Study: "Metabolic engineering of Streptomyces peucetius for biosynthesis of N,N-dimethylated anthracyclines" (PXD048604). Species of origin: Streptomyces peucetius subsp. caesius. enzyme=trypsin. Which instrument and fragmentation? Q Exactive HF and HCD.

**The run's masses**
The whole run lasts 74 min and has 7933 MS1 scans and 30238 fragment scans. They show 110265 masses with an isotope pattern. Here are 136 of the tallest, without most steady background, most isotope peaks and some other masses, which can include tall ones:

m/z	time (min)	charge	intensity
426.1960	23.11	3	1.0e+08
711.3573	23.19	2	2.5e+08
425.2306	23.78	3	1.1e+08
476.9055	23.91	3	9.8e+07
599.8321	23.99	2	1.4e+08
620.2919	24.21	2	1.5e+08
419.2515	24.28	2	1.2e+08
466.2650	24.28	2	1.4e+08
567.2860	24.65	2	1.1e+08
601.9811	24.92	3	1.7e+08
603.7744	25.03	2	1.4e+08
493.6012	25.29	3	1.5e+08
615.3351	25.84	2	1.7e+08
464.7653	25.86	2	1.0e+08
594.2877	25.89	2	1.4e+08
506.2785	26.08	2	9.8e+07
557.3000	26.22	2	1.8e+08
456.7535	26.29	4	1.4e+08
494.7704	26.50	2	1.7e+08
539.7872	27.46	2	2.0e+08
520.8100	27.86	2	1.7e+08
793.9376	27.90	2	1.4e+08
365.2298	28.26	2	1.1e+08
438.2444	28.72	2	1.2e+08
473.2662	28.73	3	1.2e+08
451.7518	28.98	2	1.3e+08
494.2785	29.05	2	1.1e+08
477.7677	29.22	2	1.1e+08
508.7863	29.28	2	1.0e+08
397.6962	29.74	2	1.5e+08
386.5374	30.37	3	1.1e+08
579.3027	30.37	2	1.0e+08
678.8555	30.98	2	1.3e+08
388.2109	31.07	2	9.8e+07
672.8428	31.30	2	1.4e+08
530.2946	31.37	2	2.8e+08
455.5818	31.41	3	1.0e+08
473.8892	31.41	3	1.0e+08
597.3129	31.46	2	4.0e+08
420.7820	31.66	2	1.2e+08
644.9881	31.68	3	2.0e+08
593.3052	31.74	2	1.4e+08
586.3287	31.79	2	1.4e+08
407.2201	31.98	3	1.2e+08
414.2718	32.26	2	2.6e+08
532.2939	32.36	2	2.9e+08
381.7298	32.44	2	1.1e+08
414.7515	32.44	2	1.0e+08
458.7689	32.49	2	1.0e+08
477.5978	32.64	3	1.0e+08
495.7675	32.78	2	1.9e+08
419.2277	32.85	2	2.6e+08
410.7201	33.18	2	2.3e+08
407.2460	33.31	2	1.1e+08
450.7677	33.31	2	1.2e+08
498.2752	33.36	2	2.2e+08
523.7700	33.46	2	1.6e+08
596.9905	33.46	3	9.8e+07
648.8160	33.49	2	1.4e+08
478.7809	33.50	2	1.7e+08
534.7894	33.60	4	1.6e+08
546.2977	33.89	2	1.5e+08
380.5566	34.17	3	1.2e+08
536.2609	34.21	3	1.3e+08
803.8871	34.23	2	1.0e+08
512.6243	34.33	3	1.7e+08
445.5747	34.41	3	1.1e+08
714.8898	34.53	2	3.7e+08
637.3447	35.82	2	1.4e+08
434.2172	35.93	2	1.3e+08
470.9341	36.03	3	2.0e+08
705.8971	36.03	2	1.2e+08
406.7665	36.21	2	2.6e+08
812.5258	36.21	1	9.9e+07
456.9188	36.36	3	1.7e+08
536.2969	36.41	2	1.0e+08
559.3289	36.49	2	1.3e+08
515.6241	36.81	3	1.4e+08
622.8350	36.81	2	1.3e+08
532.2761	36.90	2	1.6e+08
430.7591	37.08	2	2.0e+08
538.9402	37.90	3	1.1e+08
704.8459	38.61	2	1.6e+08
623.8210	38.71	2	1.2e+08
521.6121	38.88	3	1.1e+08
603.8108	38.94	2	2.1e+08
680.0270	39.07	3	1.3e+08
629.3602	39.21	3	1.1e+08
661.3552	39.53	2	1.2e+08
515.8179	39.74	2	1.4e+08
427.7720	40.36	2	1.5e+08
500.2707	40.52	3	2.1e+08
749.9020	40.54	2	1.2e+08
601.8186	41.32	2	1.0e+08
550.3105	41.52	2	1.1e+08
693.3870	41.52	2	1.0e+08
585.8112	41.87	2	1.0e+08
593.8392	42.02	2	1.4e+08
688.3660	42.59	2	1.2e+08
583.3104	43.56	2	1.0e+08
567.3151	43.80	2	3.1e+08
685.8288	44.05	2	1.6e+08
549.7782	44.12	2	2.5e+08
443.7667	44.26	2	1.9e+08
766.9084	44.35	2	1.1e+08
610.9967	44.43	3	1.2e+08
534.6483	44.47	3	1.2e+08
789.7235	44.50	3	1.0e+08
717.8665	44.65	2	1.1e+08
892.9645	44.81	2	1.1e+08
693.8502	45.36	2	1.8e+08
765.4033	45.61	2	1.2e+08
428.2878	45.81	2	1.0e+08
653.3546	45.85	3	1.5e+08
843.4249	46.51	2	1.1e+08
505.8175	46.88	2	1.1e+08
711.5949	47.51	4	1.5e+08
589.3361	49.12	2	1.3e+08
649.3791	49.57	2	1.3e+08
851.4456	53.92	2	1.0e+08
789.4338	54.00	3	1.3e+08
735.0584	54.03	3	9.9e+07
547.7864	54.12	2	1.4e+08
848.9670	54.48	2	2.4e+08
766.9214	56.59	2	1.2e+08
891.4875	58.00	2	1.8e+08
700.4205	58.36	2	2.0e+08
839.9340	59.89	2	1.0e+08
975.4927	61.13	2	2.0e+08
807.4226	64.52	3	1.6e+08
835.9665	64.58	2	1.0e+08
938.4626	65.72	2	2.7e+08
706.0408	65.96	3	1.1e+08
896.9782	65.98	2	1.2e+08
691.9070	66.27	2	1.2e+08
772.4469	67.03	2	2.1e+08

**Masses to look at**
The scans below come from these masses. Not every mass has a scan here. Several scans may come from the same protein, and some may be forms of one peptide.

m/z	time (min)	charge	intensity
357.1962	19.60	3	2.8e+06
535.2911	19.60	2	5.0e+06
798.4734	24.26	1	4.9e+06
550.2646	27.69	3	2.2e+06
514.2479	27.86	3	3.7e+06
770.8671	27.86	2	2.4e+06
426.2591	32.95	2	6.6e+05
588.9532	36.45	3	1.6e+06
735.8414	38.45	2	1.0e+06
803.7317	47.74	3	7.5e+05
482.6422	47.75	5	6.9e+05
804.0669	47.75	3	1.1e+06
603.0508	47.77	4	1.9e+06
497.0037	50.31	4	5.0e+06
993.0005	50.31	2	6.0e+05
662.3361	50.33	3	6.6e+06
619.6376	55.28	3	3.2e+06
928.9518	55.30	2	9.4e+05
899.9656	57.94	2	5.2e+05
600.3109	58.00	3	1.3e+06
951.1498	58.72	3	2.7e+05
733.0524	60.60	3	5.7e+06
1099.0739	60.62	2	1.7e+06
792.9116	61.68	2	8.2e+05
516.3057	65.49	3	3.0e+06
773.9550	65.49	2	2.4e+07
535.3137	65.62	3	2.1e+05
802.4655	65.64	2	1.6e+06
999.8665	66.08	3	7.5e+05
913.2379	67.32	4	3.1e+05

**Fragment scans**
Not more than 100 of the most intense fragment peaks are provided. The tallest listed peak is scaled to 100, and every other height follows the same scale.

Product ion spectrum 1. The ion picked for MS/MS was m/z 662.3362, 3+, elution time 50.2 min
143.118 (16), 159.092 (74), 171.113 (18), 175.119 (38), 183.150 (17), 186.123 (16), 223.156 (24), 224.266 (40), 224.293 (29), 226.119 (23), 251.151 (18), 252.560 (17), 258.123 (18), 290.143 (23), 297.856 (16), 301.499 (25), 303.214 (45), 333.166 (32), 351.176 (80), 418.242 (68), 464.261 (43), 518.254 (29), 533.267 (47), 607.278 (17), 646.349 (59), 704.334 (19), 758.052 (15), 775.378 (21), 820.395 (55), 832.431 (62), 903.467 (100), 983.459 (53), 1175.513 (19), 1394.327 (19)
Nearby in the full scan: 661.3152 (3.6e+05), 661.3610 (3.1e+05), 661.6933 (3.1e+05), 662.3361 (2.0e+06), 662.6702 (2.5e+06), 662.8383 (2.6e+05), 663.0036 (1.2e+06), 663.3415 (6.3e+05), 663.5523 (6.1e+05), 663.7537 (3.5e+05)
Sequence: NVHIGPSDYVAWLDDRK
Chance of being right: 0.99
From: Inositol-3-phosphate synthase (OGH68_18540, A0ABY6I8E6)
Ion assignments: y7+ at 903.467 | b3+ at 351.176 | W immonium at 159.092 | y3+ at 418.242 | y6+ at 832.431 | y5+ at 646.349 | b8+ at 820.395 | b9+ at 983.459 | y4+ at 533.267 | y2+ at 303.214 | b4+ at 464.261 | b3-H2O+ at 333.166 | internal-HI-CO at 223.156 | b14-H2O++ at 775.378 | internal-IG at 171.113 | internal-AW at 258.123 | internal-HI at 251.151 | internal-IG-CO at 143.118 | a2+ at 186.123

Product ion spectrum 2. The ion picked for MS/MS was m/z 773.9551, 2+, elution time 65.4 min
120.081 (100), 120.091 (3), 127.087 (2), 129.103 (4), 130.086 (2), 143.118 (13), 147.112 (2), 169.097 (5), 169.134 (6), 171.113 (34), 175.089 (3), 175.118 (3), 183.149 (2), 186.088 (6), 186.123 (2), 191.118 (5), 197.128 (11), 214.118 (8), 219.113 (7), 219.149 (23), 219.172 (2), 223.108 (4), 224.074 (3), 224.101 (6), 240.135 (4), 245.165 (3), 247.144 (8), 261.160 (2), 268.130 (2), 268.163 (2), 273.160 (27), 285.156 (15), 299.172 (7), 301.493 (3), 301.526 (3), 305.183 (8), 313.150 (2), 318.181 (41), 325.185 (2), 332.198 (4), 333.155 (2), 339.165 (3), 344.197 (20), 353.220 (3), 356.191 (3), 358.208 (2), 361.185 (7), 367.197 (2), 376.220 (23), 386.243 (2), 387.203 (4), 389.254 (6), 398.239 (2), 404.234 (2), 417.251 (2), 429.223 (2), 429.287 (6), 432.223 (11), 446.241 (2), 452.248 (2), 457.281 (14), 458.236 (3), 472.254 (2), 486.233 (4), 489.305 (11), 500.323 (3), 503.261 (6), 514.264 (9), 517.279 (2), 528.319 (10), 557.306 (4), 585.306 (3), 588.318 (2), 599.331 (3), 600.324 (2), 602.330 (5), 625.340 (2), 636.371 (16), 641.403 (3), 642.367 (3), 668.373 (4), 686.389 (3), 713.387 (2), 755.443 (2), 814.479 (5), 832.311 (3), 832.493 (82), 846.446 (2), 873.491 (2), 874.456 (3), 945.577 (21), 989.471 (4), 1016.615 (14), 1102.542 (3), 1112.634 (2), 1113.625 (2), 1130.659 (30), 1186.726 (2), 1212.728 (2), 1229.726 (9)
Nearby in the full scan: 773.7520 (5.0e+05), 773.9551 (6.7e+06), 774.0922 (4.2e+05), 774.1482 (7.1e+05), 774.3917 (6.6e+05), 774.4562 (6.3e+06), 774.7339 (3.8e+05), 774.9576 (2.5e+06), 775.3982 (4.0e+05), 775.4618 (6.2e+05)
Sequence: VAFVNALPVFIAGTK
Chance of being right: 0.99
From: Inositol-3-phosphate synthase (OGH68_18540, A0ABY6I8E6)
Ion assignments: F immonium at 120.081 | y8+ at 832.493 | b3+ at 318.181 | b2+ at 171.113 | y11+ at 1130.659 | internal-FV-CO at 219.149 | y4+ at 376.220 | y9+ at 945.577 | y6+ at 636.371 | internal-VNA at 285.156 | y10+ at 1016.615 | a2+ at 143.118 | internal-PV at 197.128 | y5+ at 489.305 | internal-AFVN at 432.223 | internal-PVFIA at 528.319 | y12+ at 1229.726 | b5-NH3+ at 514.264 | internal-VN at 214.118 | y3+ at 305.183 | internal-FV at 247.144 | internal-NAL at 299.172 | internal-FVN at 361.185 | internal-AF at 219.113 | internal-PV-CO at 169.134 | internal-NA at 186.088 | a4+ at 389.254 | y8-H2O+ at 814.479 | b6+ at 602.330 | internal-AF-CO at 191.118 | internal-FIA at 332.198 | y1-H2O+ at 129.103 | b6-NH3+ at 585.306 | b4+ at 417.251 | internal-FI at 261.160 | y11-NH3+ at 1113.625 | y1+ at 147.112 | y4-H2O+ at 358.208 | internal-VNAL at 398.239 | y1-NH3+ at 130.086 | internal-VN-CO at 186.123
Apparently also in the isolation window: FPVLFGGQC[Carbamidomethyl]LVLDSAQAAEAAR, charge 3, m/z 774.06; its peaks: y1+ at 175.118 | b3+ at 344.197 | b4+ at 457.281 | b8+ at 846.446 | y10+ at 989.471

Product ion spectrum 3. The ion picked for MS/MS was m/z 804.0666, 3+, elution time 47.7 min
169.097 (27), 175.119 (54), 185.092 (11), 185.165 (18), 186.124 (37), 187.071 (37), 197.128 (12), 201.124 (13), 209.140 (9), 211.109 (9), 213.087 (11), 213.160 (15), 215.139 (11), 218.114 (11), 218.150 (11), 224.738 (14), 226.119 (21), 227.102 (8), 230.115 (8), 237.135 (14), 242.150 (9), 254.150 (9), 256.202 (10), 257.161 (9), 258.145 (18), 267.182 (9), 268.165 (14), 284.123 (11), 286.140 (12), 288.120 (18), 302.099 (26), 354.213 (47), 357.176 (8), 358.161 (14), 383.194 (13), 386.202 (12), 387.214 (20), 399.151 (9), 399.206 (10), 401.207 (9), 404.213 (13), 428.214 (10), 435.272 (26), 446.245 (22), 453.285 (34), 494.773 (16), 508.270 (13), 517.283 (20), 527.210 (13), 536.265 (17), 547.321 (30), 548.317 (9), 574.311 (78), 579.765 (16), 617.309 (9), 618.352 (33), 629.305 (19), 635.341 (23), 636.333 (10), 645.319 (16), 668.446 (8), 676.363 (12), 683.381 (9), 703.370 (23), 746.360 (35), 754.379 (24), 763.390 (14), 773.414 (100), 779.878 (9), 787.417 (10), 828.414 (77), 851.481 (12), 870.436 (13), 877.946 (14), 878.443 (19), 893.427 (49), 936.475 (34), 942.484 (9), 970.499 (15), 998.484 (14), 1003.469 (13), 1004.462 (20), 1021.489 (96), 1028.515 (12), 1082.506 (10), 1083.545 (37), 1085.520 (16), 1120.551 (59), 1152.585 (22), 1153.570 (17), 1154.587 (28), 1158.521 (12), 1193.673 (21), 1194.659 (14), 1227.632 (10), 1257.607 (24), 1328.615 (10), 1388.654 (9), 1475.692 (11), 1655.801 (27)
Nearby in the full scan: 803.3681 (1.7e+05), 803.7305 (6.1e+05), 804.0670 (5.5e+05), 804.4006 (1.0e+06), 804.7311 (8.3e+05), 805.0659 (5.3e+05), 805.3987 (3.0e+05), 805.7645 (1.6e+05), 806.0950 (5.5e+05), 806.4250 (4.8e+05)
Sequence: DADPAGKVPGLMHVQFGDYHVR at M+1
Chance of being right: 0.99
From: Inositol-3-phosphate synthase (OGH68_18540, A0ABY6I8E6)
Ion assignments: y8+ at 1021.489 | y4+ at 574.311 | y14++ at 828.414 | y9+ at 1120.551 | y1+ at 175.119 | y7+ at 893.427 | internal-PAGK at 354.213 | b2+ at 187.071 | y6+ at 746.360 | internal-PAGKV at 453.285 | y14+ at 1655.801 | b3+ at 302.099 | b8+ at 754.379 | y10+ at 1257.607 | y19+++ at 703.370 | b12+ at 1152.585 | internal-PAG at 226.119 | y8-NH3+ at 1004.462 | y15++ 13C at 878.443 | y10++ at 629.305 | internal-PGLMH at 536.265 | b13++ at 645.319 | y17++ at 970.499 | y15++ at 877.946 | internal-PGL at 268.165 | b6+ at 527.210 | y8-H2O+ at 1003.469 | internal-ADP at 284.123 | internal-PGLM at 399.206 | b4+ at 399.151 | y13++ at 779.878 | y11+ at 1388.654 | internal-VPG at 254.150 | y2-NH3+ at 257.161

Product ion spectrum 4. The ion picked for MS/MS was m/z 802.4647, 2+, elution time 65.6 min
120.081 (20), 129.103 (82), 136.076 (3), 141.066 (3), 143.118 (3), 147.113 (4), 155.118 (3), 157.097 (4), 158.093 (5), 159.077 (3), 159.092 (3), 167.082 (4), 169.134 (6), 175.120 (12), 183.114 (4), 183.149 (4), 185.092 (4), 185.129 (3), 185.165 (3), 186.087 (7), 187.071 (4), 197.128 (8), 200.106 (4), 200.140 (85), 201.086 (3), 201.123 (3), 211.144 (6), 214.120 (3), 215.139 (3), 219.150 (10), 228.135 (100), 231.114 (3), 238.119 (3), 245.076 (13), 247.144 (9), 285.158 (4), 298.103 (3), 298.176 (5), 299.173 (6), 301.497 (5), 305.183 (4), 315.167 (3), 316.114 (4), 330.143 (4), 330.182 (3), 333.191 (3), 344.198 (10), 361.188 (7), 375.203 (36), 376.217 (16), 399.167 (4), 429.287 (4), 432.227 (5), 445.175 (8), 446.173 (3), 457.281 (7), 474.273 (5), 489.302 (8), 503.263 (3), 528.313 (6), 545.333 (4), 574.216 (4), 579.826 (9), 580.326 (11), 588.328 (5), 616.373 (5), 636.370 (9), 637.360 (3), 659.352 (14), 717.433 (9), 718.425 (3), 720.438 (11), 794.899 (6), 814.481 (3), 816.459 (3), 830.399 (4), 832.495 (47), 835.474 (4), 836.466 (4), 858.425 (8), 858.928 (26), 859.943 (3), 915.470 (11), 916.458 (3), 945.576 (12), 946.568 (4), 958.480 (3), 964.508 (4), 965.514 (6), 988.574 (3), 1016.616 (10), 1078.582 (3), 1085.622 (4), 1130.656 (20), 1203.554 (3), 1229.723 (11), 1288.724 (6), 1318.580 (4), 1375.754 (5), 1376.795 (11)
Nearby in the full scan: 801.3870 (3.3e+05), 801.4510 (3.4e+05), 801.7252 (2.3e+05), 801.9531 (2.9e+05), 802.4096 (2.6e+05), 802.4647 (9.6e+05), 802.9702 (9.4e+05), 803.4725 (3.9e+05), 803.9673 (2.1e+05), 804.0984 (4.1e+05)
Relative to scan 2, this peptide measures about 57.02 Da heavier. Recurring here: that scan's y4+, y5+, y6+, y8+, y9+, y10+, y11+ and y12+. Shifted by that mass: scan 2's b2+ to 228.135, b3+ to 375.203, b4+ to 474.273, b6+ to 659.352.
Sequence: [Carbamidomethyl]-VAFVNALPVFIAGTK
Chance of being right: 0.90
From: Inositol-3-phosphate synthase (OGH68_18540, A0ABY6I8E6)
Ion assignments: b2+ at 228.135 | a2+ at 200.140 | a1+ at 129.103 | y8+ at 832.495 | b3+ at 375.203 | F immonium at 120.081 | y11+ at 1130.656 | y4+ at 376.217 | b6+ at 659.352 | y9+ at 945.576 | y13+ at 1376.795 | y12+ at 1229.723 | y10+ at 1016.616 | internal-PVF at 344.198 | internal-FV-CO at 219.150 | internal-FV at 247.144 | y6+ at 636.370 | y7-H2O+ at 717.433 | internal-PV at 197.128 | y5+ at 489.302 | internal-LPVF at 457.281 | internal-FVN at 361.188 | internal-NA at 186.087 | internal-NAL at 299.173 | internal-LP at 211.144 | internal-PV-CO at 169.134 | internal-AFVN at 432.227 | internal-NA-CO at 158.093 | b4+ at 474.273 | internal-LP-CO at 183.149 | b1+ at 157.097 | y3+ at 305.183 | internal-VNA at 285.158 | y1+ at 147.113 | y8-H2O+ at 814.481 | internal-AL at 185.129 | internal-GT at 159.077 | internal-GT-H2O at 141.066 | internal-VN at 214.120

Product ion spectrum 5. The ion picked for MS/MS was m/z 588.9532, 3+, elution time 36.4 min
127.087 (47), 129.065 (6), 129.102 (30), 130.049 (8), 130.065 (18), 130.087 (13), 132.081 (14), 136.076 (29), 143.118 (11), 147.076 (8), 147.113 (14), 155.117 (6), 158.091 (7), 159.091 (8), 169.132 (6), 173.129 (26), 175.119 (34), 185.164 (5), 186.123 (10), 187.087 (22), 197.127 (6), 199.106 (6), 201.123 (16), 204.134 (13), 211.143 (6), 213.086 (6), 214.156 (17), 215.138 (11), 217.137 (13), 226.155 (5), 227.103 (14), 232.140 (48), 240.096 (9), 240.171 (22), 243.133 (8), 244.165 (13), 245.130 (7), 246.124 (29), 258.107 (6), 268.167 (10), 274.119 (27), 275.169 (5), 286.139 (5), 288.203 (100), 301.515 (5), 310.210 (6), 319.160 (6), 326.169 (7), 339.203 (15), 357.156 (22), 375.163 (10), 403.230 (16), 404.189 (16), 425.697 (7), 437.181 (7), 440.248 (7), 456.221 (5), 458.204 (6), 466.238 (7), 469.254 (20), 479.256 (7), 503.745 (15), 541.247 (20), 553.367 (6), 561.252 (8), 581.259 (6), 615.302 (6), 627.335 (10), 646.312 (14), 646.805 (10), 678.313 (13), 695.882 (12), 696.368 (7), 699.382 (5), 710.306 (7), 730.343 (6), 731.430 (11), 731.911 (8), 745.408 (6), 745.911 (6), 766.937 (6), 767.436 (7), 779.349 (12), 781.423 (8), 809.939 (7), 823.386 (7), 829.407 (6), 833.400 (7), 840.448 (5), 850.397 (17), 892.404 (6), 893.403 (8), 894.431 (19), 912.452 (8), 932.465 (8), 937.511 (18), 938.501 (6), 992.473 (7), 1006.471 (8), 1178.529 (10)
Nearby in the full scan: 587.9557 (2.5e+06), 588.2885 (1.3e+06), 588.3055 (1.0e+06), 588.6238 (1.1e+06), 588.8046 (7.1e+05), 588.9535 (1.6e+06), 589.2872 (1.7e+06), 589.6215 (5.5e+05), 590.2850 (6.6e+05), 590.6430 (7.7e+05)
Sequence: SWTVLGN[Deamidated]GVATHHGDGR
Chance of being right: 0.99
Ion assignments: y2+ at 232.140 | y1+ at 175.119 | a2+ at 246.124 | b2+ at 274.119 | b3-H2O+ at 357.156 | y5+ at 541.247 | y8+ at 850.397 | y4+ at 404.189 | y10++ at 503.745 | y13++ at 646.312 | y6+ at 678.313 | y7+ at 779.349 | y12+ at 1178.529 | b3+ at 375.163 | W immonium at 159.091 | y11++ at 561.252 | y10+ at 1006.471 | y1-NH3+ at 158.091 | y8++ at 425.697 | y12-NH3++ at 581.259 | internal-LGN[Deamidated] at 286.139 | b4-H2O+ at 456.221

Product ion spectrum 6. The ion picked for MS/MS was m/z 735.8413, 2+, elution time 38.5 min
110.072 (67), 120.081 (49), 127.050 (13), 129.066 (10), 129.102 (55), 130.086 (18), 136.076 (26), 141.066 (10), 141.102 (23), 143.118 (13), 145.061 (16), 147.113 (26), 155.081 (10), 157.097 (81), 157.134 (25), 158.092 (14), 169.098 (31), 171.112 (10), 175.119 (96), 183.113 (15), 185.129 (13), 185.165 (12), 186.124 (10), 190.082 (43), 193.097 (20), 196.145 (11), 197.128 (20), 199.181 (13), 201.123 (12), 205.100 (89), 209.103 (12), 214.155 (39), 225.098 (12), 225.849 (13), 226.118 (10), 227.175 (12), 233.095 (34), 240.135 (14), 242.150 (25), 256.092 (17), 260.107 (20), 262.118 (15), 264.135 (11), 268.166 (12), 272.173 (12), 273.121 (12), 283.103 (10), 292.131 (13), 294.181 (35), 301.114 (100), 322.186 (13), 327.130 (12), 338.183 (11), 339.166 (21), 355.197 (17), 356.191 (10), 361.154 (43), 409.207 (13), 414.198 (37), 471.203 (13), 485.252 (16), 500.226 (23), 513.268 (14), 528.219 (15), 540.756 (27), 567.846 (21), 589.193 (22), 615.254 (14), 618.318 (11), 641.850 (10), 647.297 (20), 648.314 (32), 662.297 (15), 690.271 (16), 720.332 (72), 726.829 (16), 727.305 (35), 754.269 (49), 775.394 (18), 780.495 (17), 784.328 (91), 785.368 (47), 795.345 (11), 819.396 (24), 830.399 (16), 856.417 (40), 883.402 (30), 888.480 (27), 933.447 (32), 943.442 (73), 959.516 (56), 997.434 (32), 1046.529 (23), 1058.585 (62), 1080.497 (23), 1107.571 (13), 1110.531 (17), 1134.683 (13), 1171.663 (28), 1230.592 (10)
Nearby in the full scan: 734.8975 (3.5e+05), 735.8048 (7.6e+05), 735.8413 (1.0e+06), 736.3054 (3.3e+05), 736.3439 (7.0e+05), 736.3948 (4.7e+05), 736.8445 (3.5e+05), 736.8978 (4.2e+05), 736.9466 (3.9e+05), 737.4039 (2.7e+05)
Sequence: TMQLNVGGNM[Oxidation]DFK
Chance of being right: 0.99
From: Inositol-3-phosphate synthase (OGH68_18540, A0ABY6I8E6)
Ion assignments: y7+ at 784.328 | a2+ at 205.100 | y7-CH4SO+ at 720.332 | y1-H2O+ at 129.102 | F immonium at 120.081 | b3+ at 361.154 | y2+ at 294.181 | y6+ at 727.305 | b2+ at 233.095 | y9+ at 997.434 | y9-CH4SO+ at 933.447 | y8+ at 883.402 | y1+ at 147.113 | y8-CH4SO+ at 819.396 | y10-CH4SO+ at 1046.529 | y1-NH3+ at 130.086 | y10+ at 1110.531 | prec-H2O++ at 726.829 | y3+ at 409.207 | internal-QLN at 356.191

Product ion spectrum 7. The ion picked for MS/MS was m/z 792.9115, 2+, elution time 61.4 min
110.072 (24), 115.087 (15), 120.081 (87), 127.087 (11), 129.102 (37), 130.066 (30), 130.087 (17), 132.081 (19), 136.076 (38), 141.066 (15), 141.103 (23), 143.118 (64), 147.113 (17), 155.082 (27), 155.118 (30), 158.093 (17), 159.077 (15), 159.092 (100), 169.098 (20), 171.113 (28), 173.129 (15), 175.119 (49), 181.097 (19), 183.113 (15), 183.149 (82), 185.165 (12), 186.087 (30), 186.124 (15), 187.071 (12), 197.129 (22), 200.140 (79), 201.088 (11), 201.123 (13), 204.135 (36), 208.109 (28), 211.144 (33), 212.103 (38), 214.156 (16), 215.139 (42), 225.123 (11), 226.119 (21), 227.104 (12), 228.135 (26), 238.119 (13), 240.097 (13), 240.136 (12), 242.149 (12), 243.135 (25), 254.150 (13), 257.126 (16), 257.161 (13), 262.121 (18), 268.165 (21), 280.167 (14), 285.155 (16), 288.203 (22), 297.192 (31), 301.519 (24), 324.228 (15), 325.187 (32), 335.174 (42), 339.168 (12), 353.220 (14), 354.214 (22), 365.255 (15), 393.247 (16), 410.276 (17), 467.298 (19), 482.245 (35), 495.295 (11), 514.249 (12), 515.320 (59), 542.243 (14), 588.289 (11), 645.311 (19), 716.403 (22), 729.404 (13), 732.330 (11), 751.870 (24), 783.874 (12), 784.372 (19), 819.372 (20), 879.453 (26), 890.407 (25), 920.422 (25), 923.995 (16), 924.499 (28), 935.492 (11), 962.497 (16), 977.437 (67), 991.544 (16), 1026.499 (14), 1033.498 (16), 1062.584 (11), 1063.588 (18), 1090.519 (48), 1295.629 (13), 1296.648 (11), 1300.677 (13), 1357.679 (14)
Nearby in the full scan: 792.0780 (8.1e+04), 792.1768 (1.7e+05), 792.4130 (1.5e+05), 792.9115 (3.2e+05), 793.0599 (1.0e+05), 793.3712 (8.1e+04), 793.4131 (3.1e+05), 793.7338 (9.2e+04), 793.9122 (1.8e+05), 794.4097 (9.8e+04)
Sequence: GIGGPILSASSYFM[Carbamidomethyl]K
Chance of being right: 0.65
Next best: GIGGPILSASSYFMK[Carbamidomethyl] (0.10)
The site of the modification is ambiguous.
From: Inositol-3-phosphate synthase (OGH68_18540, A0ABY6I8E6), if the peptide is right
Ion assignments for the first candidate: F immonium at 120.081 | a3+ at 200.140 | y8+ at 977.437 | a2+ at 143.118 | y9+ at 1090.519 | y2+ at 335.174 | Y immonium at 136.076 | internal-GGP at 212.103 | y1-H2O+ at 129.102 | y3+ at 482.245 | internal-IGGP at 325.187 | b2+ at 171.113 | b3+ at 228.135 | y7+ at 890.407 | internal-GPI at 268.165 | y6+ at 819.372 | a6+ at 467.298 | y4+ at 645.311 | y1+ at 147.113 | y1-NH3+ at 130.087 | b4+ at 285.155 | internal-PIL at 324.228 | y12+ at 1357.679 | a4+ at 257.161 | y11+ at 1300.677 | b6+ at 495.295 | y5+ at 732.330

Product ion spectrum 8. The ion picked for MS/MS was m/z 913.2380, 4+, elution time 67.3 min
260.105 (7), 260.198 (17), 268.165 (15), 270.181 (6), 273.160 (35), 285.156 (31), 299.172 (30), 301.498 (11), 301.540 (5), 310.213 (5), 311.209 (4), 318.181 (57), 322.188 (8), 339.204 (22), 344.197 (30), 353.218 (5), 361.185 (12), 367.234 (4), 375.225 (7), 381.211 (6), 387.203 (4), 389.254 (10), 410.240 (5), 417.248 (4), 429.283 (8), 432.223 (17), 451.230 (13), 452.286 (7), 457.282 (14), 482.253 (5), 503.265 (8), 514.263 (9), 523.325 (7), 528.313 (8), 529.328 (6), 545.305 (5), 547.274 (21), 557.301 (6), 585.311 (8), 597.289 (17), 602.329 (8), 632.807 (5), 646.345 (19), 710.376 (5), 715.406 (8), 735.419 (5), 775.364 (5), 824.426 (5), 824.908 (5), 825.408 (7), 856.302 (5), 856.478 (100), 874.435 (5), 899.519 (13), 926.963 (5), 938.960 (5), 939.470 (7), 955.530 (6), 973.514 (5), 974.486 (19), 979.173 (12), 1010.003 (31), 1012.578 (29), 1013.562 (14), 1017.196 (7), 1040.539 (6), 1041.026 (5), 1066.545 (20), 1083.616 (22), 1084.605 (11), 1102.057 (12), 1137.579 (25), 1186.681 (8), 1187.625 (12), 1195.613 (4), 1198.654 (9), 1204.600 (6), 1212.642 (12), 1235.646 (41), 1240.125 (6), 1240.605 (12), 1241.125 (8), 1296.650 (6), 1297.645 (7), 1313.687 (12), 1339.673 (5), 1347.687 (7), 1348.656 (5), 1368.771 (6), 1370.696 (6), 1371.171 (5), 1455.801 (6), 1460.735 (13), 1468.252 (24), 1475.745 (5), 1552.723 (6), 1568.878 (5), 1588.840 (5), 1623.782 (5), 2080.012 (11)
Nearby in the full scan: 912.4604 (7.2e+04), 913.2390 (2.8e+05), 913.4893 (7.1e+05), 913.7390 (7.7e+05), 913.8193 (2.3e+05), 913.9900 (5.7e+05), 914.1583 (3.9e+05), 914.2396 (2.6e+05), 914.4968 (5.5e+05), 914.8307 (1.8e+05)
Compared with scan 2, the neutral mass is about 2103.03 Da heavier. The peaks in common include scan 2's b3+, b4+ and b6+.
Sequence: VAFVNALPVFIAGTKEW[Dioxidation]ADKFTEAGVPIVGDDIK
Chance of being right: 0.75
From: Inositol-3-phosphate synthase (OGH68_18540, A0ABY6I8E6), if the peptide is right
Ion assignments: y8+ at 856.478 | b3+ at 318.181 | internal-VNA at 285.156 | internal-PVF at 344.197 | internal-NAL at 299.172 | y10+ at 1012.578 | y27++ at 1468.252 | y11+ at 1083.616 | y5+ at 547.274 | y6+ at 646.345 | internal-PIVGDD at 597.289 | y2+ at 260.198 | internal-AFVN at 432.223 | internal-LPVF at 457.282 | y14+ at 1460.735 | y27+++ at 979.173 | y13+ at 1313.687 | y12+ at 1212.642 | internal-FVN at 361.185 | a4+ at 389.254 | b5-NH3+ at 514.263 | internal-PVFIA at 528.313 | b7+ at 715.406 | b6+ at 602.329 | b6-NH3+ at 585.311 | y3+ at 375.225 | y23++ at 1240.125 | y9+ at 955.530 | internal-IVG at 270.181 | y29+++ at 1040.539 | y24++ at 1296.650 | y22++ at 1204.600 | internal-LPV at 310.213 | y15+ at 1588.840 | b25-NH3++ at 1339.673 | b4+ at 417.248 | y12-NH3+ at 1195.613 | internal-GVPI at 367.234

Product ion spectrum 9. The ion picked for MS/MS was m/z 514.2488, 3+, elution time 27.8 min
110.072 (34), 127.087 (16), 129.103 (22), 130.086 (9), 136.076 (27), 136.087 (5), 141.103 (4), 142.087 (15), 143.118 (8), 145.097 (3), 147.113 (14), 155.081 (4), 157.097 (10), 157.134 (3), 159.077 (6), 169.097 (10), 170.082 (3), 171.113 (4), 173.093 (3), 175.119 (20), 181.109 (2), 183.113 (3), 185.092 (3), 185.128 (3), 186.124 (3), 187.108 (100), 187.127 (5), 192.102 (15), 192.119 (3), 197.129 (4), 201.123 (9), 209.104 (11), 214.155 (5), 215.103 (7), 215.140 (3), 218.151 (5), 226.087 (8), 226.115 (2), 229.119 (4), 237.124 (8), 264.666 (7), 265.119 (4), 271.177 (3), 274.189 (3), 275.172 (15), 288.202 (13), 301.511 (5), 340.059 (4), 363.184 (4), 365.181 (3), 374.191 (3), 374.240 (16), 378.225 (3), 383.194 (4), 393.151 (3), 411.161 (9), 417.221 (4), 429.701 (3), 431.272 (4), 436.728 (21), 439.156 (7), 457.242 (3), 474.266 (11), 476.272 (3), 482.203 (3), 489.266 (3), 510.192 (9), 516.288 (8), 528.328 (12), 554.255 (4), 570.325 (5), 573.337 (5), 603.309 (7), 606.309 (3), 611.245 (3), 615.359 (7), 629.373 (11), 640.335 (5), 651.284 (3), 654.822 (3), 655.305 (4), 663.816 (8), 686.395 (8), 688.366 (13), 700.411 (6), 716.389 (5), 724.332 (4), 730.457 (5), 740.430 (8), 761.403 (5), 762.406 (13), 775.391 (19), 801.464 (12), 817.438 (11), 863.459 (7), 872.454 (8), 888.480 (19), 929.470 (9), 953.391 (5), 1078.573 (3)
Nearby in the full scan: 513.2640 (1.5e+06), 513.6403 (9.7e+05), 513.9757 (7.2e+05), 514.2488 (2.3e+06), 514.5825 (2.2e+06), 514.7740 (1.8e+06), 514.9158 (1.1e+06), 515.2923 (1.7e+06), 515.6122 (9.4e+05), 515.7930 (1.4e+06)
Sequence: DVDDAHATLNDVGAK
Chance of being right: 0.99
Ion assignments: a2+ at 187.108 | H immonium at 110.072 | y1-H2O+ at 129.103 | y9+ at 888.480 | y4+ at 374.240 | y3+ at 275.172 | y1+ at 147.113 | y8+ at 817.438 | y2-NH3+ at 201.123 | y1-NH3+ at 130.086 | y13++ at 663.816 | b2+ at 215.103 | internal-DDAH at 439.156 | y6+ at 603.309 | y2+ at 218.151 | y7+ at 716.389 | y13-NH3++ at 655.305 | y12++ at 606.309 | y11-H2O+ at 1078.573 | y5+ at 489.266
Apparently also in the isolation window: VGPSDVEAVR, charge 2, m/z 514.77; its peaks: b2+ at 157.097 | y1+ at 175.119 | y2+ at 274.189 | y4+ at 474.266 | y5+ at 573.337 | y6+ at 688.366 | y7+ at 775.391 | y9+ at 929.470

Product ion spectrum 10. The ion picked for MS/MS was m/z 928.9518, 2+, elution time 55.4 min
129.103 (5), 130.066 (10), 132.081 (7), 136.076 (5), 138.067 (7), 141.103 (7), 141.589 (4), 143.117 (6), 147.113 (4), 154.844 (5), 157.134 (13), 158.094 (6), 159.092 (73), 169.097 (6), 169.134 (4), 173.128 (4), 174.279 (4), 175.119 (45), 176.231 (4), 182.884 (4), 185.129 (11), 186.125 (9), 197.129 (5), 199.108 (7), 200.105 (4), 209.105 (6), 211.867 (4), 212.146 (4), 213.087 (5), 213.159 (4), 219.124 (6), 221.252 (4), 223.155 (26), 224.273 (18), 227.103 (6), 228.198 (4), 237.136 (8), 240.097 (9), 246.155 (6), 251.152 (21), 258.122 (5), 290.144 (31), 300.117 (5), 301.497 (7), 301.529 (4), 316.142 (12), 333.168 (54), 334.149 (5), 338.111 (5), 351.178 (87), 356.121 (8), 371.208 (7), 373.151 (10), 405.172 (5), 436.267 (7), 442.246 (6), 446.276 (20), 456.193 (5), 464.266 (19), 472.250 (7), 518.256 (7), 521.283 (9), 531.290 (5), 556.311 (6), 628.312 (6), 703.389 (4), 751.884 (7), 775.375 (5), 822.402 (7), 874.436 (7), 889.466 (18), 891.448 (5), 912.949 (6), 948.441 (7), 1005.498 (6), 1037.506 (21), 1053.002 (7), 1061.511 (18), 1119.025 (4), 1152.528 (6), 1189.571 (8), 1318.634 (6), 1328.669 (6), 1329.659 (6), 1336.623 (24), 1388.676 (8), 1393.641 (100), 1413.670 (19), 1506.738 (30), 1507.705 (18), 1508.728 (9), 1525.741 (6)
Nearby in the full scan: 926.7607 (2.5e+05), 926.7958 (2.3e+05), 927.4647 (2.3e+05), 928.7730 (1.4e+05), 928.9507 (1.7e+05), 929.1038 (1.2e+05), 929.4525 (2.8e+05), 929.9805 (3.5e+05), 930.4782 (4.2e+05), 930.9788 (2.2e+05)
Relative to scan 1, the neutral mass is about 128.10 Da lighter. Shared peaks include that scan's b3+ and b4+. Moved by the same mass: that scan's y2+ to 175.119 (y1+ here), y3+ to 290.144 (y2+ here), y4+ to 405.172 (y3+ here), y5+ to 518.256 (y4+ here), y7+ to 775.375 (y6+ here).
Sequence: NVHIGPSDYVAWLDDR
Chance of being right: 0.99
From: Inositol-3-phosphate synthase (OGH68_18540, A0ABY6I8E6)
Ion assignments: y12+ at 1393.641 | b3+ at 351.178 | W immonium at 159.092 | b3-H2O+ at 333.168 | y1+ at 175.119 | y2+ at 290.144 | y13+ at 1506.738 | internal-HI-CO at 223.155 | y11+ at 1336.623 | y8+ at 1037.506 | internal-HI at 251.152 | b4+ at 464.266 | a2+ at 186.125 | b5+ at 521.283 | internal-VH at 237.136 | y4+ at 518.256 | internal-AWL at 371.208 | y14++ at 822.402 | a4+ at 436.267 | y7+ at 874.436 | y9+ at 1152.528 | y1-NH3+ at 158.094 | y3+ at 405.172 | Y immonium at 136.076 | internal-PSD at 300.117 | internal-AW at 258.122 | b3-NH3+ at 334.149 | y6+ at 775.375

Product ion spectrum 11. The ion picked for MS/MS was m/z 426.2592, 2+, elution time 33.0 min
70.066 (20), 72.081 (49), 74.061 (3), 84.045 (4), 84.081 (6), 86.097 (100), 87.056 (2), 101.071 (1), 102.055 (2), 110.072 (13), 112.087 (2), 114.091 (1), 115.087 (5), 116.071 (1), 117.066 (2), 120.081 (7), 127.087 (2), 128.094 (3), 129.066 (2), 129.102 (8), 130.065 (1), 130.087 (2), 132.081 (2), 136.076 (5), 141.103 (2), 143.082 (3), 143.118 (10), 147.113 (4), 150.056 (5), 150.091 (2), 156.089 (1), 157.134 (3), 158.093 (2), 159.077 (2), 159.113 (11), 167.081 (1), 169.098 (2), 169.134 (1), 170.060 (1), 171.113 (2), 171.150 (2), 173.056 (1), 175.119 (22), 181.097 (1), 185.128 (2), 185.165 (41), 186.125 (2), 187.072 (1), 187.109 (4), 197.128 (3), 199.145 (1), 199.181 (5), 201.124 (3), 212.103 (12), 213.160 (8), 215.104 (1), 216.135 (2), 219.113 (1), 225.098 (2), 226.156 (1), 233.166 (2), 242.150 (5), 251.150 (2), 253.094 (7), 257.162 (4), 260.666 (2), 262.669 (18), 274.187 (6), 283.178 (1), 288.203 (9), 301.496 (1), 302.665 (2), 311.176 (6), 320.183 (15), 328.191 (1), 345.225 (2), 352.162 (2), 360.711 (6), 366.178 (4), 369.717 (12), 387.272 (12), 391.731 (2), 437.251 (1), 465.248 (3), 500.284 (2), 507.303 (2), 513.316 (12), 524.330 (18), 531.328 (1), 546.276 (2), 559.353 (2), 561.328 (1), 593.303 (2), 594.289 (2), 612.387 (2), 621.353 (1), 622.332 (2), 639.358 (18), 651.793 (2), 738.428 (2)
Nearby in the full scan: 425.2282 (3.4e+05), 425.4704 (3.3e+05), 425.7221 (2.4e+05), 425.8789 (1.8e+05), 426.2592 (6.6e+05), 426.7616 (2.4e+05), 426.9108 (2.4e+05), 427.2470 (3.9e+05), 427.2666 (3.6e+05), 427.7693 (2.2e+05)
Sequence: none found

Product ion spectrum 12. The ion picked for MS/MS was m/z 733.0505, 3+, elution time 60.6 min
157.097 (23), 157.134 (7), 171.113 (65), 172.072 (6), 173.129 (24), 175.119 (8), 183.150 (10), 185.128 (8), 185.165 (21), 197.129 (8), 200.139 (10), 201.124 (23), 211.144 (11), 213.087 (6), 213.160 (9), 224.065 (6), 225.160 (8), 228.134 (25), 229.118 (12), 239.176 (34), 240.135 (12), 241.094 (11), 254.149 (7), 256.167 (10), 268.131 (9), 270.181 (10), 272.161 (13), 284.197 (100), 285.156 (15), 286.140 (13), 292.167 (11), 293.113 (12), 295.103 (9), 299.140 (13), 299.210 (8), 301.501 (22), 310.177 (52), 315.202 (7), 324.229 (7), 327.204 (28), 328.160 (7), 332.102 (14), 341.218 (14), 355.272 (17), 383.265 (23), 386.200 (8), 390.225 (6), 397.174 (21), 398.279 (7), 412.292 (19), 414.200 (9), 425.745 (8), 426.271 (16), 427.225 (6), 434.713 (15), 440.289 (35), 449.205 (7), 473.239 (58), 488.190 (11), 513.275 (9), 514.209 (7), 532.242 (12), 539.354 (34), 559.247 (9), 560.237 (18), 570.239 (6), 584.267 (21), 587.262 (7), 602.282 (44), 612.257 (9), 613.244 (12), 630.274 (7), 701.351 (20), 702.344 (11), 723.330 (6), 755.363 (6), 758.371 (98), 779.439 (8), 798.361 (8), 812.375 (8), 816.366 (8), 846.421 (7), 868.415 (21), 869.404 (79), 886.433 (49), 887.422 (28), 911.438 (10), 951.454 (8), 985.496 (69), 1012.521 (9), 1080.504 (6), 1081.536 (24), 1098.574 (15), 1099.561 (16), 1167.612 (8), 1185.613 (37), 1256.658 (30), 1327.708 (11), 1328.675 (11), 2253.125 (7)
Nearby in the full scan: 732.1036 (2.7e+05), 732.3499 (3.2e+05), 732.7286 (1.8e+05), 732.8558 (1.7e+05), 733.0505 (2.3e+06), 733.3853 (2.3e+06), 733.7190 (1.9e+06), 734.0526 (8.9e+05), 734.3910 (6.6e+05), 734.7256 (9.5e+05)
Sequence: VAIVGVGNC[Carbamidomethyl]AASLVQGVEYYK
Chance of being right: 0.99
From: Inositol-3-phosphate synthase (OGH68_18540, A0ABY6I8E6)
Ion assignments: b3+ at 284.197 | y6+ at 758.371 | y7-NH3+ at 869.404 | y8+ at 985.496 | b2+ at 171.113 | y3+ at 473.239 | y2+ at 310.177 | y7+ at 886.433 | y4+ at 602.282 | y10+ at 1185.613 | b5+ at 440.289 | b6+ at 539.354 | y11+ at 1256.658 | internal-VQ at 228.134 | b12-H2O+ at 1081.536 | internal-SL-CO at 173.129 | internal-SL at 201.124 | b4+ at 383.265 | internal-VG at 157.097 | y4-H2O+ at 584.267 | y7-H2O+ at 868.415 | internal-IV-CO at 185.165 | y5+ at 701.351 | a5+ at 412.292 | a4+ at 355.272 | b12+ at 1099.561 | y9+ at 1098.574 | y7-H2O++ at 434.713 | internal-VQG at 285.156 | internal-GNC[Carbamidomethyl] at 332.102 | internal-LVQ at 341.218 | internal-GVE at 286.140 | internal-ASL at 272.161 | internal-VE at 229.118 | internal-EY at 293.113 | y12+ at 1327.708 | y2-H2O+ at 292.167 | internal-VQ-CO at 200.139 | internal-IVG at 270.181 | internal-VGV at 256.167 | internal-IV at 213.160 | internal-QGVE at 414.200 | b11+ at 1012.521 | internal-GVE-H2O at 268.131 | y10-H2O+ at 1167.612 | internal-AI at 185.128 | internal-AI-CO at 157.134 | internal-GVEY at 449.205 | internal-GVGN at 328.160 | internal-ASL-H2O at 254.149 | internal-GN at 172.072

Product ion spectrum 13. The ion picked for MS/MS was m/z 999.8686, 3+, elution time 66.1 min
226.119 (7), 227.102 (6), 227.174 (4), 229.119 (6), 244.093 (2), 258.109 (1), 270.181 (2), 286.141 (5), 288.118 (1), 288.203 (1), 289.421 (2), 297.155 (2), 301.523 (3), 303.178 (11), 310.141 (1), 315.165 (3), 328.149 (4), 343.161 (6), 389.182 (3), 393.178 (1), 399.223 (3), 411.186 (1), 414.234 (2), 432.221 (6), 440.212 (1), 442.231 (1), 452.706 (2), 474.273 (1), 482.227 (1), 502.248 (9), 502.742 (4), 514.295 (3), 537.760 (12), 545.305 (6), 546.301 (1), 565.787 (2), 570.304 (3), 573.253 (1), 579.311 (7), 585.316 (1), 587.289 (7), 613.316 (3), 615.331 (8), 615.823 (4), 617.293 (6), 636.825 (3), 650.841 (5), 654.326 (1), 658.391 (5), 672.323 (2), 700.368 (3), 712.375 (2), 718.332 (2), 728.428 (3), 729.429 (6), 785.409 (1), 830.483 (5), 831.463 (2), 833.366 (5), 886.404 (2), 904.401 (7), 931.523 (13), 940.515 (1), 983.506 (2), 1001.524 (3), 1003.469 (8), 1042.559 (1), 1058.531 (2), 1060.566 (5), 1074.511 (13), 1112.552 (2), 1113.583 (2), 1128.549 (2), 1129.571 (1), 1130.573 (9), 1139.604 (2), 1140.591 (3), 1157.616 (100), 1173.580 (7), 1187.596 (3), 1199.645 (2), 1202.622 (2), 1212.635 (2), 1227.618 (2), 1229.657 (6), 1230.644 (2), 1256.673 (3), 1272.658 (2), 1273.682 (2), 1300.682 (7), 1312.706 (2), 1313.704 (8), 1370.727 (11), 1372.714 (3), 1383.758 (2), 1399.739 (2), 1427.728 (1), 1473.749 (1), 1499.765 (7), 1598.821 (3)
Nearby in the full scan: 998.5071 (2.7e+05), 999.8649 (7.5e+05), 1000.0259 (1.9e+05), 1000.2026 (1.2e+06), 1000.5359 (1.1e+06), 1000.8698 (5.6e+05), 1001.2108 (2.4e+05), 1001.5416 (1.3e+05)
Sequence: LLPQYLDTDAVAVVEGGVPETTALLEQR
Chance of being right: 0.99
Ion assignments: y10+ at 1157.616 | y8+ at 931.523 | y13+ at 1370.727 | y2+ at 303.178 | b10+ at 1130.573 | y12+ at 1313.704 | b12+ at 1300.682 | internal-PQ at 226.119 | y14+ at 1499.765 | y10++ at 579.311 | internal-PE at 227.102 | y6+ at 729.429 | y3+ at 432.221 | y4+ at 545.305 | internal-PQYLD at 617.293 | internal-VEGG at 343.161 | internal-LD at 229.119 | b11+ at 1229.657 | internal-DAV at 286.141 | y9+ at 1060.566 | y7+ at 830.483 | y5+ at 658.391 | b2+ at 227.174 | internal-PET at 328.149 | y11+ at 1256.673 | internal-PETTAL at 613.316 | b6+ at 728.428 | y15+ at 1598.821 | y10-H2O++ at 570.304 | y10-NH3+ at 1140.591 | internal-AVVE at 399.223 | internal-PQY at 389.182 | y10-H2O+ at 1139.604 | b13+ at 1399.739 | internal-EGG at 244.093 | internal-VAV at 270.181 | b11-NH3+ at 1212.635 | b10-H2O+ at 1112.552 | internal-TDA at 288.118 | internal-PET-H2O at 310.141 | internal-EQ at 258.109 | y9-H2O+ at 1042.559

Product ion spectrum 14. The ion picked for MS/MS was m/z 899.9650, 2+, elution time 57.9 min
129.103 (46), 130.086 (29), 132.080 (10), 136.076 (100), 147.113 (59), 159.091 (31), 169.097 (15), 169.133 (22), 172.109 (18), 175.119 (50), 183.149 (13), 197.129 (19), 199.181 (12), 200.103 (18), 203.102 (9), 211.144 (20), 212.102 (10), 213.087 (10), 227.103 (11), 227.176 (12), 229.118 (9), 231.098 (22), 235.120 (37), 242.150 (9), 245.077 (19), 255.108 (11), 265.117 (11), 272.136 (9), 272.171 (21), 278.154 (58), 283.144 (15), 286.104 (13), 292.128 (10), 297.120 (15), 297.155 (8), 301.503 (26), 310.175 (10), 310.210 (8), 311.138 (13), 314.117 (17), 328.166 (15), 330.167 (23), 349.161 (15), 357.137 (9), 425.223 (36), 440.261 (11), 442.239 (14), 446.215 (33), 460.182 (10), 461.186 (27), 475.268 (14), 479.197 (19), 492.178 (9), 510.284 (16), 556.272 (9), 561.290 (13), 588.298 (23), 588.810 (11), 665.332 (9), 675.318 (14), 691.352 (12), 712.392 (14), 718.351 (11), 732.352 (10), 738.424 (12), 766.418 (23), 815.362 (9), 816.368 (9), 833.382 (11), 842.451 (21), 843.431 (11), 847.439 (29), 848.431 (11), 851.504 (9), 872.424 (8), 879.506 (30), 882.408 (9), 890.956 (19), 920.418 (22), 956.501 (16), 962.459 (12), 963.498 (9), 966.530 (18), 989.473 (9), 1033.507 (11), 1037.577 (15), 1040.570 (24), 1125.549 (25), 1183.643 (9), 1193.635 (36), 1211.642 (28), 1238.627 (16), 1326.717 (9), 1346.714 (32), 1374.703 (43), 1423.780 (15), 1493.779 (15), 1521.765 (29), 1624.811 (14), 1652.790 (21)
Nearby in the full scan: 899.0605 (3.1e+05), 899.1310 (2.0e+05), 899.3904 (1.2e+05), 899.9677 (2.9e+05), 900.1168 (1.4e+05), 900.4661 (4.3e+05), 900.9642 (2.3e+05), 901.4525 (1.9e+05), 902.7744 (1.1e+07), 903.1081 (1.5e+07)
Sequence: DRGIGGPILSASSYFMK
Chance of being right: 0.99
From: Inositol-3-phosphate synthase (OGH68_18540, A0ABY6I8E6)
Ion assignments: Y immonium at 136.076 | y1+ at 147.113 | y2+ at 278.154 | y1-H2O+ at 129.103 | b14+ at 1374.703 | b13-H2O+ at 1193.635 | y3+ at 425.223 | a14+ at 1346.714 | b9+ at 879.506 | y1-NH3+ at 130.086 | b15+ at 1521.765 | b13+ at 1211.642 | b8+ at 766.418 | y8+ at 920.418 | y16++ at 842.451 | b16+ at 1652.790 | prec-H2O++ at 890.956 | b10+ at 966.530 | b11-H2O++ at 510.284 | a15+ at 1493.779 | b11+ at 1037.577 | b4+ at 442.239 | a16+ at 1624.811 | y5+ at 675.318 | a8+ at 738.424 | y9+ at 1033.507 | b9++ at 440.261 | b2-NH3+ at 255.108 | y7+ at 833.382 | internal-GGP at 212.102 | b2+ at 272.136 | a13+ at 1183.643 | y7-NH3+ at 816.368

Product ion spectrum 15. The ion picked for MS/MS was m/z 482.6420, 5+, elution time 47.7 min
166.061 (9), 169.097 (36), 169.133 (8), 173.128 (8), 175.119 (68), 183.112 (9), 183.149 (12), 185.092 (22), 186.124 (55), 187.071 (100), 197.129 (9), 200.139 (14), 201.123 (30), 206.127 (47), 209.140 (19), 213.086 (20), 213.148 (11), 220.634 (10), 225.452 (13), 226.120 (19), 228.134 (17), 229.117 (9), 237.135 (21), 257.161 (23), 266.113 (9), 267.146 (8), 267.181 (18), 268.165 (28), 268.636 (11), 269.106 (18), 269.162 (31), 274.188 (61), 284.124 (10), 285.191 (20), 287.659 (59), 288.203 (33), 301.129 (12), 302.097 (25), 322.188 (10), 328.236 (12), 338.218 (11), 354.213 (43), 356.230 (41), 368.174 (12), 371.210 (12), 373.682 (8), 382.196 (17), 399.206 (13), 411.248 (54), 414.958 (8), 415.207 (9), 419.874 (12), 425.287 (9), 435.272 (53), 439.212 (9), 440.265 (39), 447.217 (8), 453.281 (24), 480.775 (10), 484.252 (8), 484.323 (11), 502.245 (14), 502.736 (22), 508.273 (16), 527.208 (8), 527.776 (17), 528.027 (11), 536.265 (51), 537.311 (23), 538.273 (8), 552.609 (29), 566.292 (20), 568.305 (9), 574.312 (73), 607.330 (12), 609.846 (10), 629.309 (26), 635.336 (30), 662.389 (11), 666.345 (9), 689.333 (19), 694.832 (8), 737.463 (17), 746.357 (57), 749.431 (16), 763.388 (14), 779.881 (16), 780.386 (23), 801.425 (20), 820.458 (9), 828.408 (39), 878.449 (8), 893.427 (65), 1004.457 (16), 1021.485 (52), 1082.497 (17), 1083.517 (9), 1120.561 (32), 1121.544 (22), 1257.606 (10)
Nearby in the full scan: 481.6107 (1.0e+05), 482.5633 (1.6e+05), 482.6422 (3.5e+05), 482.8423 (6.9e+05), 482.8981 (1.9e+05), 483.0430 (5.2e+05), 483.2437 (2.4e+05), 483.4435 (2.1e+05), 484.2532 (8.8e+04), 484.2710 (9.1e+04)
Sequence: DADPAGKVPGLMHVQFGDYHVR
Chance of being right: 0.99
From: Inositol-3-phosphate synthase (OGH68_18540, A0ABY6I8E6)
Ion assignments: b2+ at 187.071 | y4+ at 574.312 | y1+ at 175.119 | y7+ at 893.427 | y2+ at 274.188 | y4++ at 287.659 | y6+ at 746.357 | internal-GK at 186.124 | y3+ at 411.248 | y8+ at 1021.485 | internal-PGLMH at 536.265 | y3++ at 206.127 | internal-PAGK at 354.213 | internal-AGKV at 356.230 | y14++ at 828.408 | internal-PA at 169.097 | y9+ at 1120.561 | internal-PGLMHV at 635.336 | y14+++ at 552.609 | internal-PGL at 268.165 | y10++ at 629.309 | b3+ at 302.097 | internal-PAGKV at 453.281 | y2-NH3+ at 257.161 | y13++ 13C at 780.386 | y8-NH3++ at 502.736 | internal-DP-CO at 185.092 | internal-HV at 237.135 | internal-DP at 213.086 | internal-GKV at 285.191 | internal-PAG at 226.120 | y5+ at 689.333 | internal-HV-CO at 209.140 | internal-MH at 269.106 | internal-VQ at 228.134 | y8-NH3+ at 1004.457 | y13++ at 779.881 | y8-H2O++ at 502.245 | internal-VQ-CO at 200.139 | internal-PGLM at 399.206 | internal-YH at 301.129 | internal-MHV at 368.174 | y10+++ at 419.874 | internal-ADP at 284.124 | y10+ at 1257.606 | internal-VP at 197.129 | internal-GLMH at 439.212 | internal-VP-CO at 169.133 | b6+ at 527.208 | y7++ at 447.217 | y6++ at 373.682 | y11++ at 694.832

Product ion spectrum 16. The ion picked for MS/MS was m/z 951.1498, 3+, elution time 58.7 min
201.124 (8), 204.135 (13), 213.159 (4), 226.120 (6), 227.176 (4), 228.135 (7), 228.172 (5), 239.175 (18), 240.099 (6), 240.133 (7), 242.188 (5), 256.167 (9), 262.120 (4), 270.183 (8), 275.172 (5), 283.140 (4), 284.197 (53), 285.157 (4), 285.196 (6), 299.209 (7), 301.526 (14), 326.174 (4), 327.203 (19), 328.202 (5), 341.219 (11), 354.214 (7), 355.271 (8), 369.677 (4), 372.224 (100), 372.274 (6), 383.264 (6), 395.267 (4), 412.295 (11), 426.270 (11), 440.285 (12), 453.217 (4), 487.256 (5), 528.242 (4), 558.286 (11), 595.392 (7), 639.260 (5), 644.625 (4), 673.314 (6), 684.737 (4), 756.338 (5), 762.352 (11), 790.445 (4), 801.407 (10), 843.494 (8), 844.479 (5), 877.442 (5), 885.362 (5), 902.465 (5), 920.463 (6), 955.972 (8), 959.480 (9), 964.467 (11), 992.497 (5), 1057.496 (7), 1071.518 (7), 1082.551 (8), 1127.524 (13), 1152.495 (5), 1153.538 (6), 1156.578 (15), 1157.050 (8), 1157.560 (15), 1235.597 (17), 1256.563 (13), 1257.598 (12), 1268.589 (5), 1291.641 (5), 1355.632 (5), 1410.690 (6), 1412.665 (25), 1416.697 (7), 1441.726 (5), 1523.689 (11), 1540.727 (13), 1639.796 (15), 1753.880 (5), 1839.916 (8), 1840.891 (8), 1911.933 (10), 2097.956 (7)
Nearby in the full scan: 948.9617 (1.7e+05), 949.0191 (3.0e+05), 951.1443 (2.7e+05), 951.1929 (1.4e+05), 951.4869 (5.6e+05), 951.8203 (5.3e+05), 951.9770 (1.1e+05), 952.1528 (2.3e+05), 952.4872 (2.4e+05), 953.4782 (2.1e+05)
Against scan 12, the neutral mass is about 654.30 Da heavier. Recurring here: scan 12's b3+, b4+ and b5+. Shifted by that mass: scan 12's y2+ to 964.467 (y9+ here), y3+ to 1127.524 (y10+ here), y4+ to 1256.563 (y11+ here), y5+ to 1355.632 (y12+ here), y6+ to 1412.665 (y13+ here).
Sequence: VAIVGVGNC[Carbamidomethyl]AASLVQGVEYYKDADPAGK
Chance of being right: 0.99
From: Inositol-3-phosphate synthase (OGH68_18540, A0ABY6I8E6)
Ion assignments: y4+ at 372.224 | b3+ at 284.197 | y13+ at 1412.665 | y15+ at 1639.796 | y22++ 13C at 1157.560 | y14+ at 1540.727 | y10+ at 1127.524 | y11+ at 1256.563 | y2+ at 204.135 | b5+ at 440.285 | y6+ at 558.286 | a5+ at 412.295 | y14-NH3+ at 1523.689 | internal-LVQ at 341.219 | y9+ at 964.467 | y14-NH3++ at 762.352 | y8+ at 801.407 | internal-VGV at 256.167 | y22++ at 1157.050 | internal-IVG at 270.183 | b12-NH3+ at 1082.551 | y17+ at 1839.916 | y18++ at 955.972 | a4+ at 355.271 | internal-SL at 201.124 | internal-VQ at 228.135 | y4-H2O+ at 354.214 | y20++ at 1071.518 | y17++ at 920.463 | internal-PAG at 226.120 | b4+ at 383.264 | y7+ at 673.314 | y3+ at 275.172 | y12+ at 1355.632 | y5+ at 487.256 | internal-IV at 213.159 | internal-VQG at 285.157

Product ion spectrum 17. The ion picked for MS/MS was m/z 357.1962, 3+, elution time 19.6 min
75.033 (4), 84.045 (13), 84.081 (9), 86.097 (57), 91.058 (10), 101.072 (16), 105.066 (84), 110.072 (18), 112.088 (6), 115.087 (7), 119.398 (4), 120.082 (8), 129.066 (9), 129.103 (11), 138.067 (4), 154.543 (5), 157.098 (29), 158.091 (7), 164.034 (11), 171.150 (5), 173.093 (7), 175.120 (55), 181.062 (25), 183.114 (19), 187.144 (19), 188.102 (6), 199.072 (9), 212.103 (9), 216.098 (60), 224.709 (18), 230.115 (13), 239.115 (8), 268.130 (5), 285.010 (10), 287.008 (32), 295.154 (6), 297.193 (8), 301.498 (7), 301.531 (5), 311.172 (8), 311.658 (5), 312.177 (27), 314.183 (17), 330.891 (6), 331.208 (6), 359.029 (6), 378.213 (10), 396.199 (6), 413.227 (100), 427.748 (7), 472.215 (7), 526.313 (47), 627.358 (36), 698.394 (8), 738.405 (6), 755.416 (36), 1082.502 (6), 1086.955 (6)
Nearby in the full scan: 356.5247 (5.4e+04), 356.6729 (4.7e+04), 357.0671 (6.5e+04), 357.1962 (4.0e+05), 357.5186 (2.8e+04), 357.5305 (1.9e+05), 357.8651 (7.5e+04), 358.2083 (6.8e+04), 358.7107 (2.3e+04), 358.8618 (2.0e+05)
Sequence: SQVGATITHR
Chance of being right: 0.99
From: Inositol-3-phosphate synthase (OGH68_18540, A0ABY6I8E6)
Ion assignments: y3+ at 413.227 | b2+ at 216.098 | L/I immonium at 86.097 | y1+ at 175.120 | y4+ at 526.313 | y5+ at 627.358 | y7+ at 755.416 | internal-VG at 157.098 | y2+ at 312.177 | H immonium at 110.072 | y5++ at 314.183 | Q immonium at 101.072 | Q-NH3 immonium at 84.045 | internal-GAT at 230.115 | internal-VG-CO at 129.103 | y7++ at 378.213 | internal-GAT-H2O at 212.103 | b2-NH3+ at 199.072 | internal-GA at 129.066 | y6+ at 698.394 | internal-TH at 239.115 | internal-AT at 173.093 | y1-NH3+ at 158.091 | y8++ at 427.748 | y2-NH3+ at 295.154 | y3-NH3+ at 396.199 | R-NH3 immonium at 112.088 | a2+ at 188.102

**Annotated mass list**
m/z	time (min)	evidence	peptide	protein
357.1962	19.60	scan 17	SQVGATITHR	Inositol-3-phosphate synthase (A0ABY6I8E6)
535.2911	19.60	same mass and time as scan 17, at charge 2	SQVGATITHR	Inositol-3-phosphate synthase (A0ABY6I8E6)
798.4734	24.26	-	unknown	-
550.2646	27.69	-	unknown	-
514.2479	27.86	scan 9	DVDDAHATLNDVGAK	-
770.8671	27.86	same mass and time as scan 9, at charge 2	DVDDAHATLNDVGAK	-
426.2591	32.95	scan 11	unknown	-
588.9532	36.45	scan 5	SWTVLGN[Deamidated]GVATHHGDGR	-
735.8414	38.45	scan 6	TMQLNVGGNM[Oxidation]DFK	Inositol-3-phosphate synthase (A0ABY6I8E6)
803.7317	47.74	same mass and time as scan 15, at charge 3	DADPAGKVPGLMHVQFGDYHVR	Inositol-3-phosphate synthase (A0ABY6I8E6)
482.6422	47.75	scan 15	DADPAGKVPGLMHVQFGDYHVR	Inositol-3-phosphate synthase (A0ABY6I8E6)
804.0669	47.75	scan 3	DADPAGKVPGLMHVQFGDYHVR at M+1	Inositol-3-phosphate synthase (A0ABY6I8E6)
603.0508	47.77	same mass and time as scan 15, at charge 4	DADPAGKVPGLMHVQFGDYHVR	Inositol-3-phosphate synthase (A0ABY6I8E6)
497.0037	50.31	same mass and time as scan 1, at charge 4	NVHIGPSDYVAWLDDRK	Inositol-3-phosphate synthase (A0ABY6I8E6)
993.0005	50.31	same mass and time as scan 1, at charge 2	NVHIGPSDYVAWLDDRK	Inositol-3-phosphate synthase (A0ABY6I8E6)
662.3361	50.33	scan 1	NVHIGPSDYVAWLDDRK	Inositol-3-phosphate synthase (A0ABY6I8E6)
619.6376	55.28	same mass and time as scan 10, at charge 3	NVHIGPSDYVAWLDDR	Inositol-3-phosphate synthase (A0ABY6I8E6)
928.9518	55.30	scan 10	NVHIGPSDYVAWLDDR	Inositol-3-phosphate synthase (A0ABY6I8E6)
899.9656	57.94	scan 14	DRGIGGPILSASSYFMK	Inositol-3-phosphate synthase (A0ABY6I8E6)
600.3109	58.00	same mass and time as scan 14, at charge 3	DRGIGGPILSASSYFMK	Inositol-3-phosphate synthase (A0ABY6I8E6)
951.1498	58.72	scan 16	VAIVGVGNC[Carbamidomethyl]AASLVQGVEYYKDADPAGK	Inositol-3-phosphate synthase (A0ABY6I8E6)
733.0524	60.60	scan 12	VAIVGVGNC[Carbamidomethyl]AASLVQGVEYYK	Inositol-3-phosphate synthase (A0ABY6I8E6)
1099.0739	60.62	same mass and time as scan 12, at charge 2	VAIVGVGNC[Carbamidomethyl]AASLVQGVEYYK	Inositol-3-phosphate synthase (A0ABY6I8E6)
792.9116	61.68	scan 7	GIGGPILSASSYFM[Carbamidomethyl]K (uncertain)	Inositol-3-phosphate synthase (A0ABY6I8E6), if the peptide is right
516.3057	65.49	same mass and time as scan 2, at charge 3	VAFVNALPVFIAGTK	Inositol-3-phosphate synthase (A0ABY6I8E6)
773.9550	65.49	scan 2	VAFVNALPVFIAGTK	Inositol-3-phosphate synthase (A0ABY6I8E6)
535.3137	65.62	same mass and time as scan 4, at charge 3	[Carbamidomethyl]-VAFVNALPVFIAGTK	Inositol-3-phosphate synthase (A0ABY6I8E6)
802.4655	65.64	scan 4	[Carbamidomethyl]-VAFVNALPVFIAGTK	Inositol-3-phosphate synthase (A0ABY6I8E6)
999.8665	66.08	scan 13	LLPQYLDTDAVAVVEGGVPETTALLEQR	-
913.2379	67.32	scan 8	VAFVNALPVFIAGTKEW[Dioxidation]ADKFTEAGVPIVGDDIK (uncertain)	Inositol-3-phosphate synthase (A0ABY6I8E6), if the peptide is right

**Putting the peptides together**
- Scans 1, 2, 3, 4, 6, 10, 12, 14, 15, 16 and 17: 9 peptides of Inositol-3-phosphate synthase (OGH68_18540, A0ABY6I8E6). These scans cover residues 6-48, 154-168, 188-197, 213-225, 257-273 and 319-335 of its 360 residues. Scans 7 and 8 may belong here too.